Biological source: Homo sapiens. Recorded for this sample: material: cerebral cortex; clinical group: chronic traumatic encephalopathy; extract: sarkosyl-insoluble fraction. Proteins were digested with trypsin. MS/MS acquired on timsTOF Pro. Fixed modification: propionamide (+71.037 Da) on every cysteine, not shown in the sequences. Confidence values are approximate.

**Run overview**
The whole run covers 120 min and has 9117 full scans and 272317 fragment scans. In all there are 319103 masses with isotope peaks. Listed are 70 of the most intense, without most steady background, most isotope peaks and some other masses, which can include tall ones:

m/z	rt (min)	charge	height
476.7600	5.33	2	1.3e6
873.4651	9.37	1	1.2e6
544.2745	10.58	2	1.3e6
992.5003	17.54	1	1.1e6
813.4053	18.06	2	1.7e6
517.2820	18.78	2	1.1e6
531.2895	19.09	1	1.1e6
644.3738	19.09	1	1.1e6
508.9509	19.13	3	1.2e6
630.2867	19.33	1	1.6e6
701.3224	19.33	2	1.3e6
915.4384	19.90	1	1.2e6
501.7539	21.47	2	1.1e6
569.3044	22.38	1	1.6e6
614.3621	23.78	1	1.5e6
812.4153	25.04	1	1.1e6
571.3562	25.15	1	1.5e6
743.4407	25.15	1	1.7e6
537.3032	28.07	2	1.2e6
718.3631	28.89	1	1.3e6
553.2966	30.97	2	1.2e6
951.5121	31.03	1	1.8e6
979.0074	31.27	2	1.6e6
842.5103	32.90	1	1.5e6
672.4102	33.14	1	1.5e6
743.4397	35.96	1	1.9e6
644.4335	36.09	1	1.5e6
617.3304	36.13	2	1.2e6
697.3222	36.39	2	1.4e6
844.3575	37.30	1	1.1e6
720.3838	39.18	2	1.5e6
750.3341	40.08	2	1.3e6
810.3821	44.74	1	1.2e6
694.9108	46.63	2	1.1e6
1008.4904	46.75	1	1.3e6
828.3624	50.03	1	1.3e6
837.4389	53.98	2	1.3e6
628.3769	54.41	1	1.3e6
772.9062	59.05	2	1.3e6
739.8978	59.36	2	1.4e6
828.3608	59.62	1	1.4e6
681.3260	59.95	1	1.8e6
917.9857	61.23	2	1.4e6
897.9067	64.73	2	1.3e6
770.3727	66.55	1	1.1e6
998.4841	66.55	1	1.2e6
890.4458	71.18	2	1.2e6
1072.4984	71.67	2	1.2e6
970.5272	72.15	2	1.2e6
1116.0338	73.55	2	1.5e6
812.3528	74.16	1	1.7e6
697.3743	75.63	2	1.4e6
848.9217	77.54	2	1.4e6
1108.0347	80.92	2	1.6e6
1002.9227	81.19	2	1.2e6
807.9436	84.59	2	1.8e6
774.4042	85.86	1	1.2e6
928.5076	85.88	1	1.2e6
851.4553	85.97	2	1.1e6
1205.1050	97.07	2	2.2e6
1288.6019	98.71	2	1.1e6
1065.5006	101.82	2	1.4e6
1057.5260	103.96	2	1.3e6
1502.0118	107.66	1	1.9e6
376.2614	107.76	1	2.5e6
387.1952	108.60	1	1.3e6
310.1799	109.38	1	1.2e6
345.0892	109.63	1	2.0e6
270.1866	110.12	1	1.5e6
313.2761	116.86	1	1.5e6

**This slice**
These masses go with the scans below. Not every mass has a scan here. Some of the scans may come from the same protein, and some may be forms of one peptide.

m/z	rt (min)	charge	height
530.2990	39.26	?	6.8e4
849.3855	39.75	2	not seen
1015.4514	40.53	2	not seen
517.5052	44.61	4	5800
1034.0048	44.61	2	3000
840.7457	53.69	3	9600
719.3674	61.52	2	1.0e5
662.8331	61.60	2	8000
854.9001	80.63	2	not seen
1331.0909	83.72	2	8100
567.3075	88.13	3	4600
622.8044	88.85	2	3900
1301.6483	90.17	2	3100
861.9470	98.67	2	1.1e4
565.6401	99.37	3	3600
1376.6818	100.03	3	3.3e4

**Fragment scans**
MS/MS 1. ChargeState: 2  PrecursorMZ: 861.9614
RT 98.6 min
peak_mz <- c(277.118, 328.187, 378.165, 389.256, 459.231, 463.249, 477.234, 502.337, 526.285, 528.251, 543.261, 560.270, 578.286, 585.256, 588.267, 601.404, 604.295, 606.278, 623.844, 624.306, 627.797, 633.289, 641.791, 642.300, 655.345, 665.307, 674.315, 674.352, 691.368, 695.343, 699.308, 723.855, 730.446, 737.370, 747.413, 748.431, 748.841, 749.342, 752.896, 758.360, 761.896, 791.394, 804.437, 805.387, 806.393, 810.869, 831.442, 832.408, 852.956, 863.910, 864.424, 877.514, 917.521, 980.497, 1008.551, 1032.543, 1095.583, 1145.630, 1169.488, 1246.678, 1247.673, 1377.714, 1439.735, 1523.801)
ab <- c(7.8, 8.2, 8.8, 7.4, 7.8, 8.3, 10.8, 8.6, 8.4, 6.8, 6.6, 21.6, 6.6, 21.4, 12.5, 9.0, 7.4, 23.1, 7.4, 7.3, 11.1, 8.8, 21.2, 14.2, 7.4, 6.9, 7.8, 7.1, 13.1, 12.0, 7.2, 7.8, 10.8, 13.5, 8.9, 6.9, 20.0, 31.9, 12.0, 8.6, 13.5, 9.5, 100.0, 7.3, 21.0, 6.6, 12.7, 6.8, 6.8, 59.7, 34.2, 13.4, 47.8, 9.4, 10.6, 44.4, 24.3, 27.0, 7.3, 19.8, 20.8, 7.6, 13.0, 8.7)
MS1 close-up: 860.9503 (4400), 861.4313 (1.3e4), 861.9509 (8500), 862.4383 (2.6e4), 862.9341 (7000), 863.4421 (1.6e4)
Assignment: TVFETLDIGW[+31.9898]QLLR (0.85); another sequence or form (0.15)
Ion assignments: internal FET (378.165), b(4) (477.234), b(5)-H2O (560.270), b(5) (578.286), y(10) 2+ (623.844), b(6) (691.368), y(5) (747.413), y(12)-H2O 2+ (752.896), y(12) 2+ (761.896), y(6) (804.437), b(7) (806.393), precursor-H2O 2+ (852.956), y(7) (917.521), y(8) (1032.543), y(9) (1145.630), y(10) (1246.678), y(10) iso1 (1247.673)

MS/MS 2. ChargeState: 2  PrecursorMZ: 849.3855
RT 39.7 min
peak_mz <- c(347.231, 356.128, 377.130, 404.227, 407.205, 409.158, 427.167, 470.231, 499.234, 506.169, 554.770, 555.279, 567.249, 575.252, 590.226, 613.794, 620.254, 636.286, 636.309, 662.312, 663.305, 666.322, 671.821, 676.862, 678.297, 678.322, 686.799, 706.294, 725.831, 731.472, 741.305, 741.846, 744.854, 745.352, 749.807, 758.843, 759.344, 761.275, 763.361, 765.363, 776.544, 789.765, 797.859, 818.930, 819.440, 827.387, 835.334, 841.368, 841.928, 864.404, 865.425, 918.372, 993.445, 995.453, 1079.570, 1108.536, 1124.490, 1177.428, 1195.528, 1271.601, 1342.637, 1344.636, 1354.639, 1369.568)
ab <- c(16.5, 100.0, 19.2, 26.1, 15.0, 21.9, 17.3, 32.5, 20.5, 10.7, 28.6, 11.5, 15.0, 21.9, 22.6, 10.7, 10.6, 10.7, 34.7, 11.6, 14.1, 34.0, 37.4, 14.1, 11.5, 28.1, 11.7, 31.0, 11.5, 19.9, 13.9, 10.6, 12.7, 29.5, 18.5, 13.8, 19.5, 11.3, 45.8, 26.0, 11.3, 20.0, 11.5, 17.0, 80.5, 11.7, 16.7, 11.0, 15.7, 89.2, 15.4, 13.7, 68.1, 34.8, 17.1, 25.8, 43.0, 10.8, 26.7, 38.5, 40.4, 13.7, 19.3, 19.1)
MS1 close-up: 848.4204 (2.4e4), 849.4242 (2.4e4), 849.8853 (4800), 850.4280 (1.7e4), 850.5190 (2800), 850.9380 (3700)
Assignment: KDHADVSNQLYACY (0.99)
Ion assignments: y(2) (356.128), y(3) (427.167), b(10) 2+ (554.770), b(5) (567.249), y(4) (590.226), b(11) 2+ (636.309), b(12)-NH3 2+ (663.305), b(6) (666.322), b(12) 2+ (671.821), b(13) 2+ (758.843), b(13) 2+ iso1 (759.344), b(9) (995.453), b(10) (1108.536), b(11) (1271.601), b(12) (1342.637)

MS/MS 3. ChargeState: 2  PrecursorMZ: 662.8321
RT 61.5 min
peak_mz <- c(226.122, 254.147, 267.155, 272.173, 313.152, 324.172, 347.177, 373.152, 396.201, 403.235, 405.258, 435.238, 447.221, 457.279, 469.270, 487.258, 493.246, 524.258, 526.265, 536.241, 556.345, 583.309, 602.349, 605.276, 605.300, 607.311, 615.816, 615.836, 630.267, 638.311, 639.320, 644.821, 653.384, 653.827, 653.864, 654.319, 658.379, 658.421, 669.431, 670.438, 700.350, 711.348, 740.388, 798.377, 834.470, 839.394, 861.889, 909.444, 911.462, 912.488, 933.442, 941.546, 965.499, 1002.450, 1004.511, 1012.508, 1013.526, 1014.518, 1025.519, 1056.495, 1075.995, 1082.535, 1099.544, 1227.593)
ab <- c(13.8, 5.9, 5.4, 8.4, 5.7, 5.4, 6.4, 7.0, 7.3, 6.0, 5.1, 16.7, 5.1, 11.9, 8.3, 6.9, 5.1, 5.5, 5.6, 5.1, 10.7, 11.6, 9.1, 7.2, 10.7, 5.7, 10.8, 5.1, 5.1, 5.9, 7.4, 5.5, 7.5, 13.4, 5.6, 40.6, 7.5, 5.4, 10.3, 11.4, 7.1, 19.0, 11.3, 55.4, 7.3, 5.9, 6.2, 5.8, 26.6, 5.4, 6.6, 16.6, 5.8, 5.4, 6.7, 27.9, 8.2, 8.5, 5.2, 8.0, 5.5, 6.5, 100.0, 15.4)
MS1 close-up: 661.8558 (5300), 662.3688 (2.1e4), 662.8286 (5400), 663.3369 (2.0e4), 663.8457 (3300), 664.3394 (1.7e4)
Assignment: PQSTLSEFYPR (0.99)
Ion assignments: b(2) (226.122), y(2) (272.173), b(3) (313.152), y(5)-H2O 2+ (347.177), y(3) (435.238), y(7)-H2O 2+ (447.221), y(10)-H2O 2+ (605.300), precursor-H2O 2+ (653.827), precursor-NH3 2+ (654.319), y(5) (711.348), y(6) (798.377), y(7) (911.462), y(8) (1012.508), y(9)-NH3 (1082.535), y(9) (1099.544), y(10) (1227.593)

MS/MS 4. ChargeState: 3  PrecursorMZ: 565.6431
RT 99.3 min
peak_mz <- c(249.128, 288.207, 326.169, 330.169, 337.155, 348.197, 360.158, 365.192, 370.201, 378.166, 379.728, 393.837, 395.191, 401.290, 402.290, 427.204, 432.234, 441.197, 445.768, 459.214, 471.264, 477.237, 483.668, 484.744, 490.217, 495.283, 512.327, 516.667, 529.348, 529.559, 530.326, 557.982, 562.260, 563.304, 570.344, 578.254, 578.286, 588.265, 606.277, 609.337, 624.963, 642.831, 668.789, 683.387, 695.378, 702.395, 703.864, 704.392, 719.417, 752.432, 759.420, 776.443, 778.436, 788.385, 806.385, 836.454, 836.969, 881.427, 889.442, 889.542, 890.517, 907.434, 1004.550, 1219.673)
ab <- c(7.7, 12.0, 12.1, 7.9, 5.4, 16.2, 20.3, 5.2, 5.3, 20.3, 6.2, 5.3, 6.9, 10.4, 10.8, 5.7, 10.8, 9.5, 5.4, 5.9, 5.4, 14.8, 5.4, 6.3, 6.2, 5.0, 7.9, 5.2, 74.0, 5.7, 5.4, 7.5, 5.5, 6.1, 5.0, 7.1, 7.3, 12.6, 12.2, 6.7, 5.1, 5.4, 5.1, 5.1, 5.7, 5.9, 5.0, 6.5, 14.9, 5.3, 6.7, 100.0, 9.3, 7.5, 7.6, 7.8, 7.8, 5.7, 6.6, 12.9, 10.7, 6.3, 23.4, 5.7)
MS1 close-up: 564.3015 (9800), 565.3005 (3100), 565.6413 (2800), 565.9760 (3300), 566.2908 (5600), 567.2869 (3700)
Against scan 1, the neutral mass is about 28.00 Da lighter. The peaks in common include that scan's b(4), b(5) and b(7). Shifted by that mass: scan 1's y(5) to 719.417, y(6) to 776.443, y(8) to 1004.550.
Assignment: TVFETLDIGW[+3.9949]QLLR (0.90)
Ion assignments: y(2) (288.207), internal TLD (330.169), b(3) (348.197), internal FET-H2O (360.158), internal FET (378.166), y(3) (401.290), internal ETLD (459.214), b(4) (477.237), y(4)-NH3 (512.327), y(4) (529.348), b(5) (578.286), y(5)-NH3 (702.395), y(5) (719.417), y(6)-NH3 (759.420), y(6) (776.443), b(7)-H2O (788.385), b(7) (806.385), y(7) (889.542), y(8) (1004.550)

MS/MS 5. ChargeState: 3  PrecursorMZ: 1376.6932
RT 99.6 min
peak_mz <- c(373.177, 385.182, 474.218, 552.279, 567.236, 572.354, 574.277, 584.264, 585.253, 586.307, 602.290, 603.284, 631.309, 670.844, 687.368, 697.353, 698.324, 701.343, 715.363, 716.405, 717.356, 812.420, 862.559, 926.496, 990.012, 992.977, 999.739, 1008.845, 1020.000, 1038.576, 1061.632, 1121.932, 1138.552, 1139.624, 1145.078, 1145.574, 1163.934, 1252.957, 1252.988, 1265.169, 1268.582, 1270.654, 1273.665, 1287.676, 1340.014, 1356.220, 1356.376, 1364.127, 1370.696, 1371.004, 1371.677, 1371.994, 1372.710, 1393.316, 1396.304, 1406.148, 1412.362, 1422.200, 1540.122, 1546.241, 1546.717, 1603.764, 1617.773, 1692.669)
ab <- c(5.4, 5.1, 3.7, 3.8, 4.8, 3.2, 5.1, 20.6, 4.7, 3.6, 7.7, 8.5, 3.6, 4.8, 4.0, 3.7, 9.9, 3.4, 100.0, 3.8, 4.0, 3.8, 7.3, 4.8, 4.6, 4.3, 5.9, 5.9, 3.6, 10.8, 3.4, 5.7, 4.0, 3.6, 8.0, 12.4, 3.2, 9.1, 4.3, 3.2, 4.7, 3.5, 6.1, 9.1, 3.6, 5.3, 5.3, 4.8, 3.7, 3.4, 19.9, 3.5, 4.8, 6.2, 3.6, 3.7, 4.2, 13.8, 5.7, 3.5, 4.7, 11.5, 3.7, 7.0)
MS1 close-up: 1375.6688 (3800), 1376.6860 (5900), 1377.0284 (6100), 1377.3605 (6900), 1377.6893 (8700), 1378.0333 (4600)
Assignment: N[+0.9840]GSITQIPILTM[+15.9949]PNDDITHPIPDLTGYITEGQIYVDR (0.55); N[+0.9840]GSITQIPILTMPNDDITHP[+15.9949]IPDLTGYITEGQIYVDR (0.10); N[+0.9840]GSITQIPILTMP[+15.9949]NDDITHPIPDLTGYITEGQIYVDR (0.10); another sequence or form (0.25)
Localization is not certain.
Ion assignments, assuming the first: b(4) (373.177), b(5) (474.218), y(4) (552.279), b(6)-H2O (584.264), b(6)-NH3 (585.253), b(6) (602.290), a(7) (687.368), b(7)-H2O (697.353), b(7)-NH3 (698.324), b(7) (715.363), b(8) (812.420), b(10) (1038.576), b(11) (1139.624), b(21) 2+ (1145.078), b(21) 2+ iso1 (1145.574), precursor-H2O 3+ (1370.696), precursor-NH3 3+ (1371.004)

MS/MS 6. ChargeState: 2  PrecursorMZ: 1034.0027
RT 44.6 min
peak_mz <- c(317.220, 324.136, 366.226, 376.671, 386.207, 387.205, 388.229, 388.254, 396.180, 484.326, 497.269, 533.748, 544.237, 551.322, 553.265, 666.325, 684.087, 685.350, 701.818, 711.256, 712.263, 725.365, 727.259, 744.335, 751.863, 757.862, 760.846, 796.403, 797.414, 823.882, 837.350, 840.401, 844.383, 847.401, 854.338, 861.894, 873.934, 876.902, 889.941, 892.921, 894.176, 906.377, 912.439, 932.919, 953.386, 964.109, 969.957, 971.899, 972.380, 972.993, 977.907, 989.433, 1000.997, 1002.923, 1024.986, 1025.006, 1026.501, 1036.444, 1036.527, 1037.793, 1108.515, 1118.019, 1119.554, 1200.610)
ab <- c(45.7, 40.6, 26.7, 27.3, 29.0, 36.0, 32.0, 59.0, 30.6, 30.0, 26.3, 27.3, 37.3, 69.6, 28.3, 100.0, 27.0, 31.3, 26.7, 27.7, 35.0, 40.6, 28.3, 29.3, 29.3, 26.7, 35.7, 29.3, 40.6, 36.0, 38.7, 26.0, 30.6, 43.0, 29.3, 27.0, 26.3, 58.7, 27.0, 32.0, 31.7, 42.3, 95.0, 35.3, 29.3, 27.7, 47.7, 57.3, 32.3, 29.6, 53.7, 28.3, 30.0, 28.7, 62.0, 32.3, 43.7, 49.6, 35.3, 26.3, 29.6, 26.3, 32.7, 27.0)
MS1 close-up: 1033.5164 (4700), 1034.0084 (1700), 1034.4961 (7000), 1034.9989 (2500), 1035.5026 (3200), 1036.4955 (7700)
Relative to scan 2, this peptide measures about 369.23 Da heavier. Shared peaks include scan 2's b(6). Shifted by that mass: scan 2's y(2) to 725.365 (y(6) here), y(3) to 796.403 (y(7) here).
Assignment: KDHADVSNQLYACYAIGK (0.99)
Ion assignments: y(3) (317.220), y(4) (388.254), y(5) (551.322), b(6) (666.325), y(6) (725.365), y(7) (796.403), y(16) 2+ (912.439), y(17) 2+ (969.957), precursor-H2O 2+ (1025.006), y(10) (1200.610)

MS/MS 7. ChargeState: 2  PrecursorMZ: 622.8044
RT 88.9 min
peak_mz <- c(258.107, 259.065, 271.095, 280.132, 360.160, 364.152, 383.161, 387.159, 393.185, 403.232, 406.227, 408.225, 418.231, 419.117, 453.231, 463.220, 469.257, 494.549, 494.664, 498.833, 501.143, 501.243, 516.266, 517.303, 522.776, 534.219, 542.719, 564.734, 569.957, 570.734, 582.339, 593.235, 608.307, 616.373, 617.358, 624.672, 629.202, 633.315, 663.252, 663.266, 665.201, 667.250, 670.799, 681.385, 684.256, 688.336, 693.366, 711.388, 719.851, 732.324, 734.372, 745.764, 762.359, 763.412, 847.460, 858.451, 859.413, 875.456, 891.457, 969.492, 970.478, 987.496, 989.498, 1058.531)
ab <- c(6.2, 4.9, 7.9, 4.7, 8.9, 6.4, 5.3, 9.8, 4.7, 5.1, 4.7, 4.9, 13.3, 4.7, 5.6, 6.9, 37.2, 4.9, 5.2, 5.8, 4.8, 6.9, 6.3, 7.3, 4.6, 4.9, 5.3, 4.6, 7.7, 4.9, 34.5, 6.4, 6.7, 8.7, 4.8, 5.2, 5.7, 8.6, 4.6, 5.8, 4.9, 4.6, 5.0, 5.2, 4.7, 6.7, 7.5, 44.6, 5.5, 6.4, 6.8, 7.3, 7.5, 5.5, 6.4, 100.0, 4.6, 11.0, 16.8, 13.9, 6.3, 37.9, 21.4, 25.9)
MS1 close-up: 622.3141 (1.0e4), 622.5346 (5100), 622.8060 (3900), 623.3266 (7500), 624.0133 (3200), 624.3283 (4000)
Assignment: DAAEFELFFR (0.99)
Ion assignments: b(3) (258.107), b(4) (387.159), y(3) (469.257), b(5) (534.219), y(4) (582.339), b(6) (663.266), y(5)-H2O (693.366), y(5) (711.388), y(6) (858.451), y(7)-H2O (969.492), y(7)-NH3 (970.478), y(7) (987.496), y(8) (1058.531)

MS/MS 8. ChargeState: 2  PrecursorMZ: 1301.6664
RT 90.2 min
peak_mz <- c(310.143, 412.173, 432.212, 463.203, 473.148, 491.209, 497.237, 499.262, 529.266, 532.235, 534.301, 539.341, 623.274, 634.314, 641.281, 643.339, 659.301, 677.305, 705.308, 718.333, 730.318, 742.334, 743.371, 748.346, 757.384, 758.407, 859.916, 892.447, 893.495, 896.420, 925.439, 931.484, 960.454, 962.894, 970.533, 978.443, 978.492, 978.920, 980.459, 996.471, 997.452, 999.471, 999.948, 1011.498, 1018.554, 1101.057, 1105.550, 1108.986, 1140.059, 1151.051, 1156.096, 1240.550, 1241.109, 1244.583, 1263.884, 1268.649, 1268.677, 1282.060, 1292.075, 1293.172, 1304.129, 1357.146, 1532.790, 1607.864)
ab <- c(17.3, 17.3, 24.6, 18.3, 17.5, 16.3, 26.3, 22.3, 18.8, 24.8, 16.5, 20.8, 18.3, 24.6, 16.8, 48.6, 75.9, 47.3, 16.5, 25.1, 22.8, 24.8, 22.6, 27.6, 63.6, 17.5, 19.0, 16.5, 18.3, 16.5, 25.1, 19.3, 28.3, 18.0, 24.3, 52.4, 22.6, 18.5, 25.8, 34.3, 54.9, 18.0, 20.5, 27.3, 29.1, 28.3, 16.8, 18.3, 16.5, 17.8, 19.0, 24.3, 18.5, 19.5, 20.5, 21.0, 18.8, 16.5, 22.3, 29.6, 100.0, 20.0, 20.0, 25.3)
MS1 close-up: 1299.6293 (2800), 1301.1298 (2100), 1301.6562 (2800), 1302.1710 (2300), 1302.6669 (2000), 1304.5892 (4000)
Assignment: SSGTASSVAFTPLQGLEIVNPQAAEK (0.90)
Ion assignments: b(6) (491.209), internal PQAAE (497.237), y(5)-NH3 (529.266), y(6) (643.339), b(8)-H2O (659.301), b(8) (677.305), b(9) (748.346), y(7) (757.384), b(11)-H2O (978.443), b(11) (996.471), y(12) (1268.677), precursor-NH3 2+ (1293.172)

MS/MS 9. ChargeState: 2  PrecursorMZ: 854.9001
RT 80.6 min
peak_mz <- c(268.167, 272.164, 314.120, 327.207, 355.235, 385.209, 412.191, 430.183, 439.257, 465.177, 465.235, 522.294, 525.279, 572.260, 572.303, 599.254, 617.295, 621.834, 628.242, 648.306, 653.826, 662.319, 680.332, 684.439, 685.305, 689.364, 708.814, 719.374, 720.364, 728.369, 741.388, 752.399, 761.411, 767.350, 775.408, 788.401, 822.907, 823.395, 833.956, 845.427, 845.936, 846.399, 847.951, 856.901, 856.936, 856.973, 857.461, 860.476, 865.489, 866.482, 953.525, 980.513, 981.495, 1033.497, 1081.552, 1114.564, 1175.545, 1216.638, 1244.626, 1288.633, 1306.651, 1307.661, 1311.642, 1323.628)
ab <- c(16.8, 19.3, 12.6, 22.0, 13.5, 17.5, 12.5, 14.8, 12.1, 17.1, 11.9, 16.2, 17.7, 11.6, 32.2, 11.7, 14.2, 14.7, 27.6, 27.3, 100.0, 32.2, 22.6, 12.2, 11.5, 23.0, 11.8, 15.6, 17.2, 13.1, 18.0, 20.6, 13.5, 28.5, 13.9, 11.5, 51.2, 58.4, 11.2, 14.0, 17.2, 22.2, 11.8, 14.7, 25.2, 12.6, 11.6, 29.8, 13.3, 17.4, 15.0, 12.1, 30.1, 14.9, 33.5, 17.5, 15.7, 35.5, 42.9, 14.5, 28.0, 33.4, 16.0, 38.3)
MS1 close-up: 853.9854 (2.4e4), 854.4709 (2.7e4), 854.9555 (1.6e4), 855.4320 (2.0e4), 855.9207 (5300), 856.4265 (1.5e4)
Assignment: P[+15.9949]GYMYTDLATIYER (0.45); PGYM[+15.9949]YTDLATIYER (0.35); another sequence or form (0.20)
Localization is not certain.
Ion assignments, assuming the first: b(4) (465.177), b(5) (628.242), y(6) (752.399), precursor-NH3 2+ (846.399), y(7) (865.489), y(8) (980.513), y(9) (1081.552), y(10) (1244.626)

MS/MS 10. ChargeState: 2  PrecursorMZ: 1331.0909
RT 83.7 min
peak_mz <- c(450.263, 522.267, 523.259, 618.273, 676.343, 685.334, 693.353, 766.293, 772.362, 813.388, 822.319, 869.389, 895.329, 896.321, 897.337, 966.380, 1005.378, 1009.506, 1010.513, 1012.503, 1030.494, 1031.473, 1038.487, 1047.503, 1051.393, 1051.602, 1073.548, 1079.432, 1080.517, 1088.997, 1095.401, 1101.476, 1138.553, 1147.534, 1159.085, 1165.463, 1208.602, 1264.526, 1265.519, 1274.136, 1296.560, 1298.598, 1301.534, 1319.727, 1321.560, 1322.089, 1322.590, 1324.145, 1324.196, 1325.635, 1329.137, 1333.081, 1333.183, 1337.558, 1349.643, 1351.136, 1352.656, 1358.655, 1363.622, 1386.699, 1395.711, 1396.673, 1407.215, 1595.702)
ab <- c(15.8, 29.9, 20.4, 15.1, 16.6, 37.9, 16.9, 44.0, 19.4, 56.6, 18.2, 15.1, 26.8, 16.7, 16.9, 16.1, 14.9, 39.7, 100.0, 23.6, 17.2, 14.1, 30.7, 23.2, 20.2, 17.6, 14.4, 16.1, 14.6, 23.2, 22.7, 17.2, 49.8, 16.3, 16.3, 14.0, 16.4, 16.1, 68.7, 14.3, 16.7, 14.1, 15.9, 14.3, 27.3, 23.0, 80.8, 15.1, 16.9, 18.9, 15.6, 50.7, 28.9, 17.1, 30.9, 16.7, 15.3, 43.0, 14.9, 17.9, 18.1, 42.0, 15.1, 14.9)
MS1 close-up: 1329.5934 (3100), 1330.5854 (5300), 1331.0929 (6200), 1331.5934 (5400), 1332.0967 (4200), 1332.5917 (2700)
Assignment: no peptide assigned

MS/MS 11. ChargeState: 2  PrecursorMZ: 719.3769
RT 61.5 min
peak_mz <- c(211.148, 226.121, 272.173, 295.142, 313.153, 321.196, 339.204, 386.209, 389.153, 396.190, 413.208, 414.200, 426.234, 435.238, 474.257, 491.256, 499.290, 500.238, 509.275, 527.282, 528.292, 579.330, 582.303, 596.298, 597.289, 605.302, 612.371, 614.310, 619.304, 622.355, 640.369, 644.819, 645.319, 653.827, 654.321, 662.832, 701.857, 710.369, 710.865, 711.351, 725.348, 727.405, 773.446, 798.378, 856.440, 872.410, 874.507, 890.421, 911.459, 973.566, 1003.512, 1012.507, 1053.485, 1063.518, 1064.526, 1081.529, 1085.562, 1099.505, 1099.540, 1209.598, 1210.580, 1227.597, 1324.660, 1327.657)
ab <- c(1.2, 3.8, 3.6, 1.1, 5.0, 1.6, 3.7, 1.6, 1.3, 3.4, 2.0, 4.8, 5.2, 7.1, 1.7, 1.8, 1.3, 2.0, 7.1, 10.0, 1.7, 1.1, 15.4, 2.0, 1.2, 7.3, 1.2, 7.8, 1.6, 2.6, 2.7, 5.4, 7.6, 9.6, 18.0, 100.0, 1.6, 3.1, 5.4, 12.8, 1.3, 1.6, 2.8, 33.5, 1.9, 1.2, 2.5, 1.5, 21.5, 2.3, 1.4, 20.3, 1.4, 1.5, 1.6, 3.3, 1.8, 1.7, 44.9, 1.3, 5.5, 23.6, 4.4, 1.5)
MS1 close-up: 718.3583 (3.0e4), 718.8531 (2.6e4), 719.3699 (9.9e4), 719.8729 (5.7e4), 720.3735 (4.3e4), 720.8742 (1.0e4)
Compared with scan 3, the neutral mass is about 113.09 Da heavier. Recurring here: scan 3's y(2), y(3), y(5), y(6), y(7), y(8), y(9) and y(10). Moved by the same mass: scan 3's b(2) to 339.204 (b(3) here), b(3) to 426.234 (b(4) here).
Assignment: IPQSTLSEFYPR (0.99)
Ion assignments: b(2) (211.148), internal PQ (226.121), y(2) (272.173), internal PQS-H2O (295.142), internal PQS (313.153), b(3)-H2O (321.196), b(3) (339.204), internal PQST (414.200), b(4) (426.234), y(3) (435.238), a(5) (499.290), b(5)-H2O (509.275), b(5) (527.282), y(4) (582.303), y(10)-H2O 2+ (605.302), a(6) (612.371), y(10) 2+ (614.310), b(6)-H2O (622.355), b(6) (640.369), y(11)-H2O 2+ (653.827), y(11)-NH3 2+ (654.321), y(11) 2+ (662.832), precursor-H2O 2+ (710.369), precursor-NH3 2+ (710.865), y(5) (711.351), b(7) (727.405), y(6) (798.378), b(8) (856.440), y(7) (911.459), b(9) (1003.512), y(8) (1012.507), y(9)-H2O (1081.529), y(9) (1099.540), y(10)-H2O (1209.598), y(10)-NH3 (1210.580), y(10) (1227.597), y(11) (1324.660)

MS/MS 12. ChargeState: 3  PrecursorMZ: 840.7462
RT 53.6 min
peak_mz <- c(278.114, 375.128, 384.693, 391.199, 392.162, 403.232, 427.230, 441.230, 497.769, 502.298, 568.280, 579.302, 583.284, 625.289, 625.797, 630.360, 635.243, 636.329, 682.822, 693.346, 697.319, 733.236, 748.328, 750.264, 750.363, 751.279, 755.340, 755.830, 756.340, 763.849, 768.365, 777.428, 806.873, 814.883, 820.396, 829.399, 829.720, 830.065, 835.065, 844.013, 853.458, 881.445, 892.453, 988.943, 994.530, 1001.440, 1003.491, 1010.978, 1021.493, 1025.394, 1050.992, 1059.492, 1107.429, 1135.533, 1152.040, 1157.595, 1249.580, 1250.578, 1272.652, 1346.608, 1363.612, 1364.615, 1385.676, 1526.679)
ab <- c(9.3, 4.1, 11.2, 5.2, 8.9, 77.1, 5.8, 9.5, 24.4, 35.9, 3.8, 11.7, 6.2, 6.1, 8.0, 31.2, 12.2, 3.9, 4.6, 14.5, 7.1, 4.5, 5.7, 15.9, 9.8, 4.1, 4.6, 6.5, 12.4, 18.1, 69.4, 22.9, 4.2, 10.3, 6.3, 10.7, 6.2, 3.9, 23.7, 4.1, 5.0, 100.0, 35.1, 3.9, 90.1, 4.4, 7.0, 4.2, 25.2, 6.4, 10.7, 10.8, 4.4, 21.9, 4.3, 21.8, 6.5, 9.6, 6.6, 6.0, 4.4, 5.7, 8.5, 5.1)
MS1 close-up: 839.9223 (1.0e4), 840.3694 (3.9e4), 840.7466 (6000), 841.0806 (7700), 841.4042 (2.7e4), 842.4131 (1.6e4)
Assignment: unknown

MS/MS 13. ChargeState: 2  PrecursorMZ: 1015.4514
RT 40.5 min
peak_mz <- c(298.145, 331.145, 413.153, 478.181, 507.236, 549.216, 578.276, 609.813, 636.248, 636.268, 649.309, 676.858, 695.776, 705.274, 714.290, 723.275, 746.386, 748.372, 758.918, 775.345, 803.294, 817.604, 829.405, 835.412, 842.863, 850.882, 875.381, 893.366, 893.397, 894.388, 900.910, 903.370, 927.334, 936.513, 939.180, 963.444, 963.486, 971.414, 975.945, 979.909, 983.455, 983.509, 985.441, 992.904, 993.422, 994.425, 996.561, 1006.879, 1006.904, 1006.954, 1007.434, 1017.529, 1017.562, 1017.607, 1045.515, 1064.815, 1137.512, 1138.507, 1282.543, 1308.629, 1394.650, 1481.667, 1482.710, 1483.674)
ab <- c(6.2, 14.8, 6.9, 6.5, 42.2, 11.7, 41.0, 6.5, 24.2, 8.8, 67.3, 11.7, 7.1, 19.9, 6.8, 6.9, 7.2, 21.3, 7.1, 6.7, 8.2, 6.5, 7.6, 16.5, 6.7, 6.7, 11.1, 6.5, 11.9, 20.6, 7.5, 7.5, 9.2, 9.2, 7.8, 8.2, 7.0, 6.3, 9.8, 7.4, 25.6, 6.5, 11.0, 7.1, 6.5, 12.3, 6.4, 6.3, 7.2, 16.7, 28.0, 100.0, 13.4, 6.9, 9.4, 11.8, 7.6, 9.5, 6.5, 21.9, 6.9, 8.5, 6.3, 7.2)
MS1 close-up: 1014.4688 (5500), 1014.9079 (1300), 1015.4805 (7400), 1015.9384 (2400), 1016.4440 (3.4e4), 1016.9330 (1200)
Assignment: CGVM[+15.9949]ASSGLCQSVAASCAR (0.99)
Ion assignments: b(3) (331.145), b(4) (478.181), y(4) (507.236), b(5) (549.216), y(5) (578.276), b(6) (636.248), y(6) (649.309), b(7)-H2O (705.274), b(7) (723.275), y(7) (748.372), y(8) (835.412), b(9)-H2O (875.381), b(9) (893.397), y(9) (963.486), precursor-CH4SO 2+ (983.455), precursor-NH3 2+ (1006.954), y(10) (1137.512), y(10) iso1 (1138.507), b(12) (1282.543), y(13) (1394.650), y(14) (1481.667)

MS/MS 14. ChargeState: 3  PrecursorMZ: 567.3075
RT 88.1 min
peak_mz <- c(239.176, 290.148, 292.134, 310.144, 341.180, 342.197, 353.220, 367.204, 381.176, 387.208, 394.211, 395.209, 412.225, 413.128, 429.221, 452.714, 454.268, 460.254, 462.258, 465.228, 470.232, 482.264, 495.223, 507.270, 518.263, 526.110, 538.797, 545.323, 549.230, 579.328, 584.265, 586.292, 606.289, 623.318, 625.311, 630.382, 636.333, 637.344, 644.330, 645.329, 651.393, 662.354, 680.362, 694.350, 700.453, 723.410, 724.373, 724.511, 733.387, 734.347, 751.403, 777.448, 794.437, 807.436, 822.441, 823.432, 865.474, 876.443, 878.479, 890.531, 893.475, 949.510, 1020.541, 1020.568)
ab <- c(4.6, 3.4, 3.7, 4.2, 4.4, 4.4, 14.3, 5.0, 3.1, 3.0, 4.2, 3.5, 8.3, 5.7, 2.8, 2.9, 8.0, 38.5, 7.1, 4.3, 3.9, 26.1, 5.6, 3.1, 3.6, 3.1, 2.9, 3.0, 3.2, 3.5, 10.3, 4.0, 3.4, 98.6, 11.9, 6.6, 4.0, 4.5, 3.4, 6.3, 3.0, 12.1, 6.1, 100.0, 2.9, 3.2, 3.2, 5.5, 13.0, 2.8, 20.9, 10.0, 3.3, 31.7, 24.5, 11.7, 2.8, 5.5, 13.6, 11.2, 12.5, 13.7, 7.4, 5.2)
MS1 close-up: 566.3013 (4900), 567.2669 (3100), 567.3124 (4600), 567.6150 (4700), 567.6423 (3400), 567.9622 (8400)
Assignment: AAFVAYALAFPRAFQG (0.60); another sequence or form (0.40)
Ion assignments: b(3) (290.148), b(5) (460.254), b(6) (623.318), b(7) (694.350), b(8) (807.436), y(7) (822.441), y(8)-NH3 (876.443), b(9) (878.479), y(8) (893.475)

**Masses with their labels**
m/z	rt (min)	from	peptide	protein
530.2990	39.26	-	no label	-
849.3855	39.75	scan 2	KDHADVSNQLYACY	ATP6V1B2
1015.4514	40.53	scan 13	CGVM[+15.9949]ASSGLCQSVAASCAR	MFAP2
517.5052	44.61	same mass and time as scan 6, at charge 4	KDHADVSNQLYACYAIGK	ATP6V1B2
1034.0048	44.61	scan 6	KDHADVSNQLYACYAIGK	ATP6V1B2
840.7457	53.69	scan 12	no label	-
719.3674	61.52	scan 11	IPQSTLSEFYPR	ATP6V1B2
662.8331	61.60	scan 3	PQSTLSEFYPR	ATP6V1B2
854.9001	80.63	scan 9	P[+15.9949]GYMYTDLATIYER (only a guess)	ATP6V1B2 (or a close relative), if the peptide is right
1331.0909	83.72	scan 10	no label	-
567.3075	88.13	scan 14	AAFVAYALAFPRAFQG (uncertain)	NAPRT, if the peptide is right
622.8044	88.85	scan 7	DAAEFELFFR	NAPRT
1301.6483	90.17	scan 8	SSGTASSVAFTPLQGLEIVNPQAAEK	PRPF31
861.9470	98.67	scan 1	TVFETLDIGW[+31.9898]QLLR	ATP6V1B2
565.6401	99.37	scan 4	TVFETLDIGW[+3.9949]QLLR	ATP6V1B2
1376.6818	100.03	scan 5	N[+0.9840]GSITQIPILTM[+15.9949]PNDDITHPIPDLTGYITEGQIYVDR (uncertain)	ATP6V1B2, if the peptide is right

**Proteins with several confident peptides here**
- Scans 1, 2, 3, 4, 6 and 11: 5 peptides of V-type proton ATPase subunit B, brain isoform (ATP6V1B2, P21281). These scans cover residues 413-430, 472-485 and 495-506 of its 511 residues. Scans 5 and 9 may belong here too.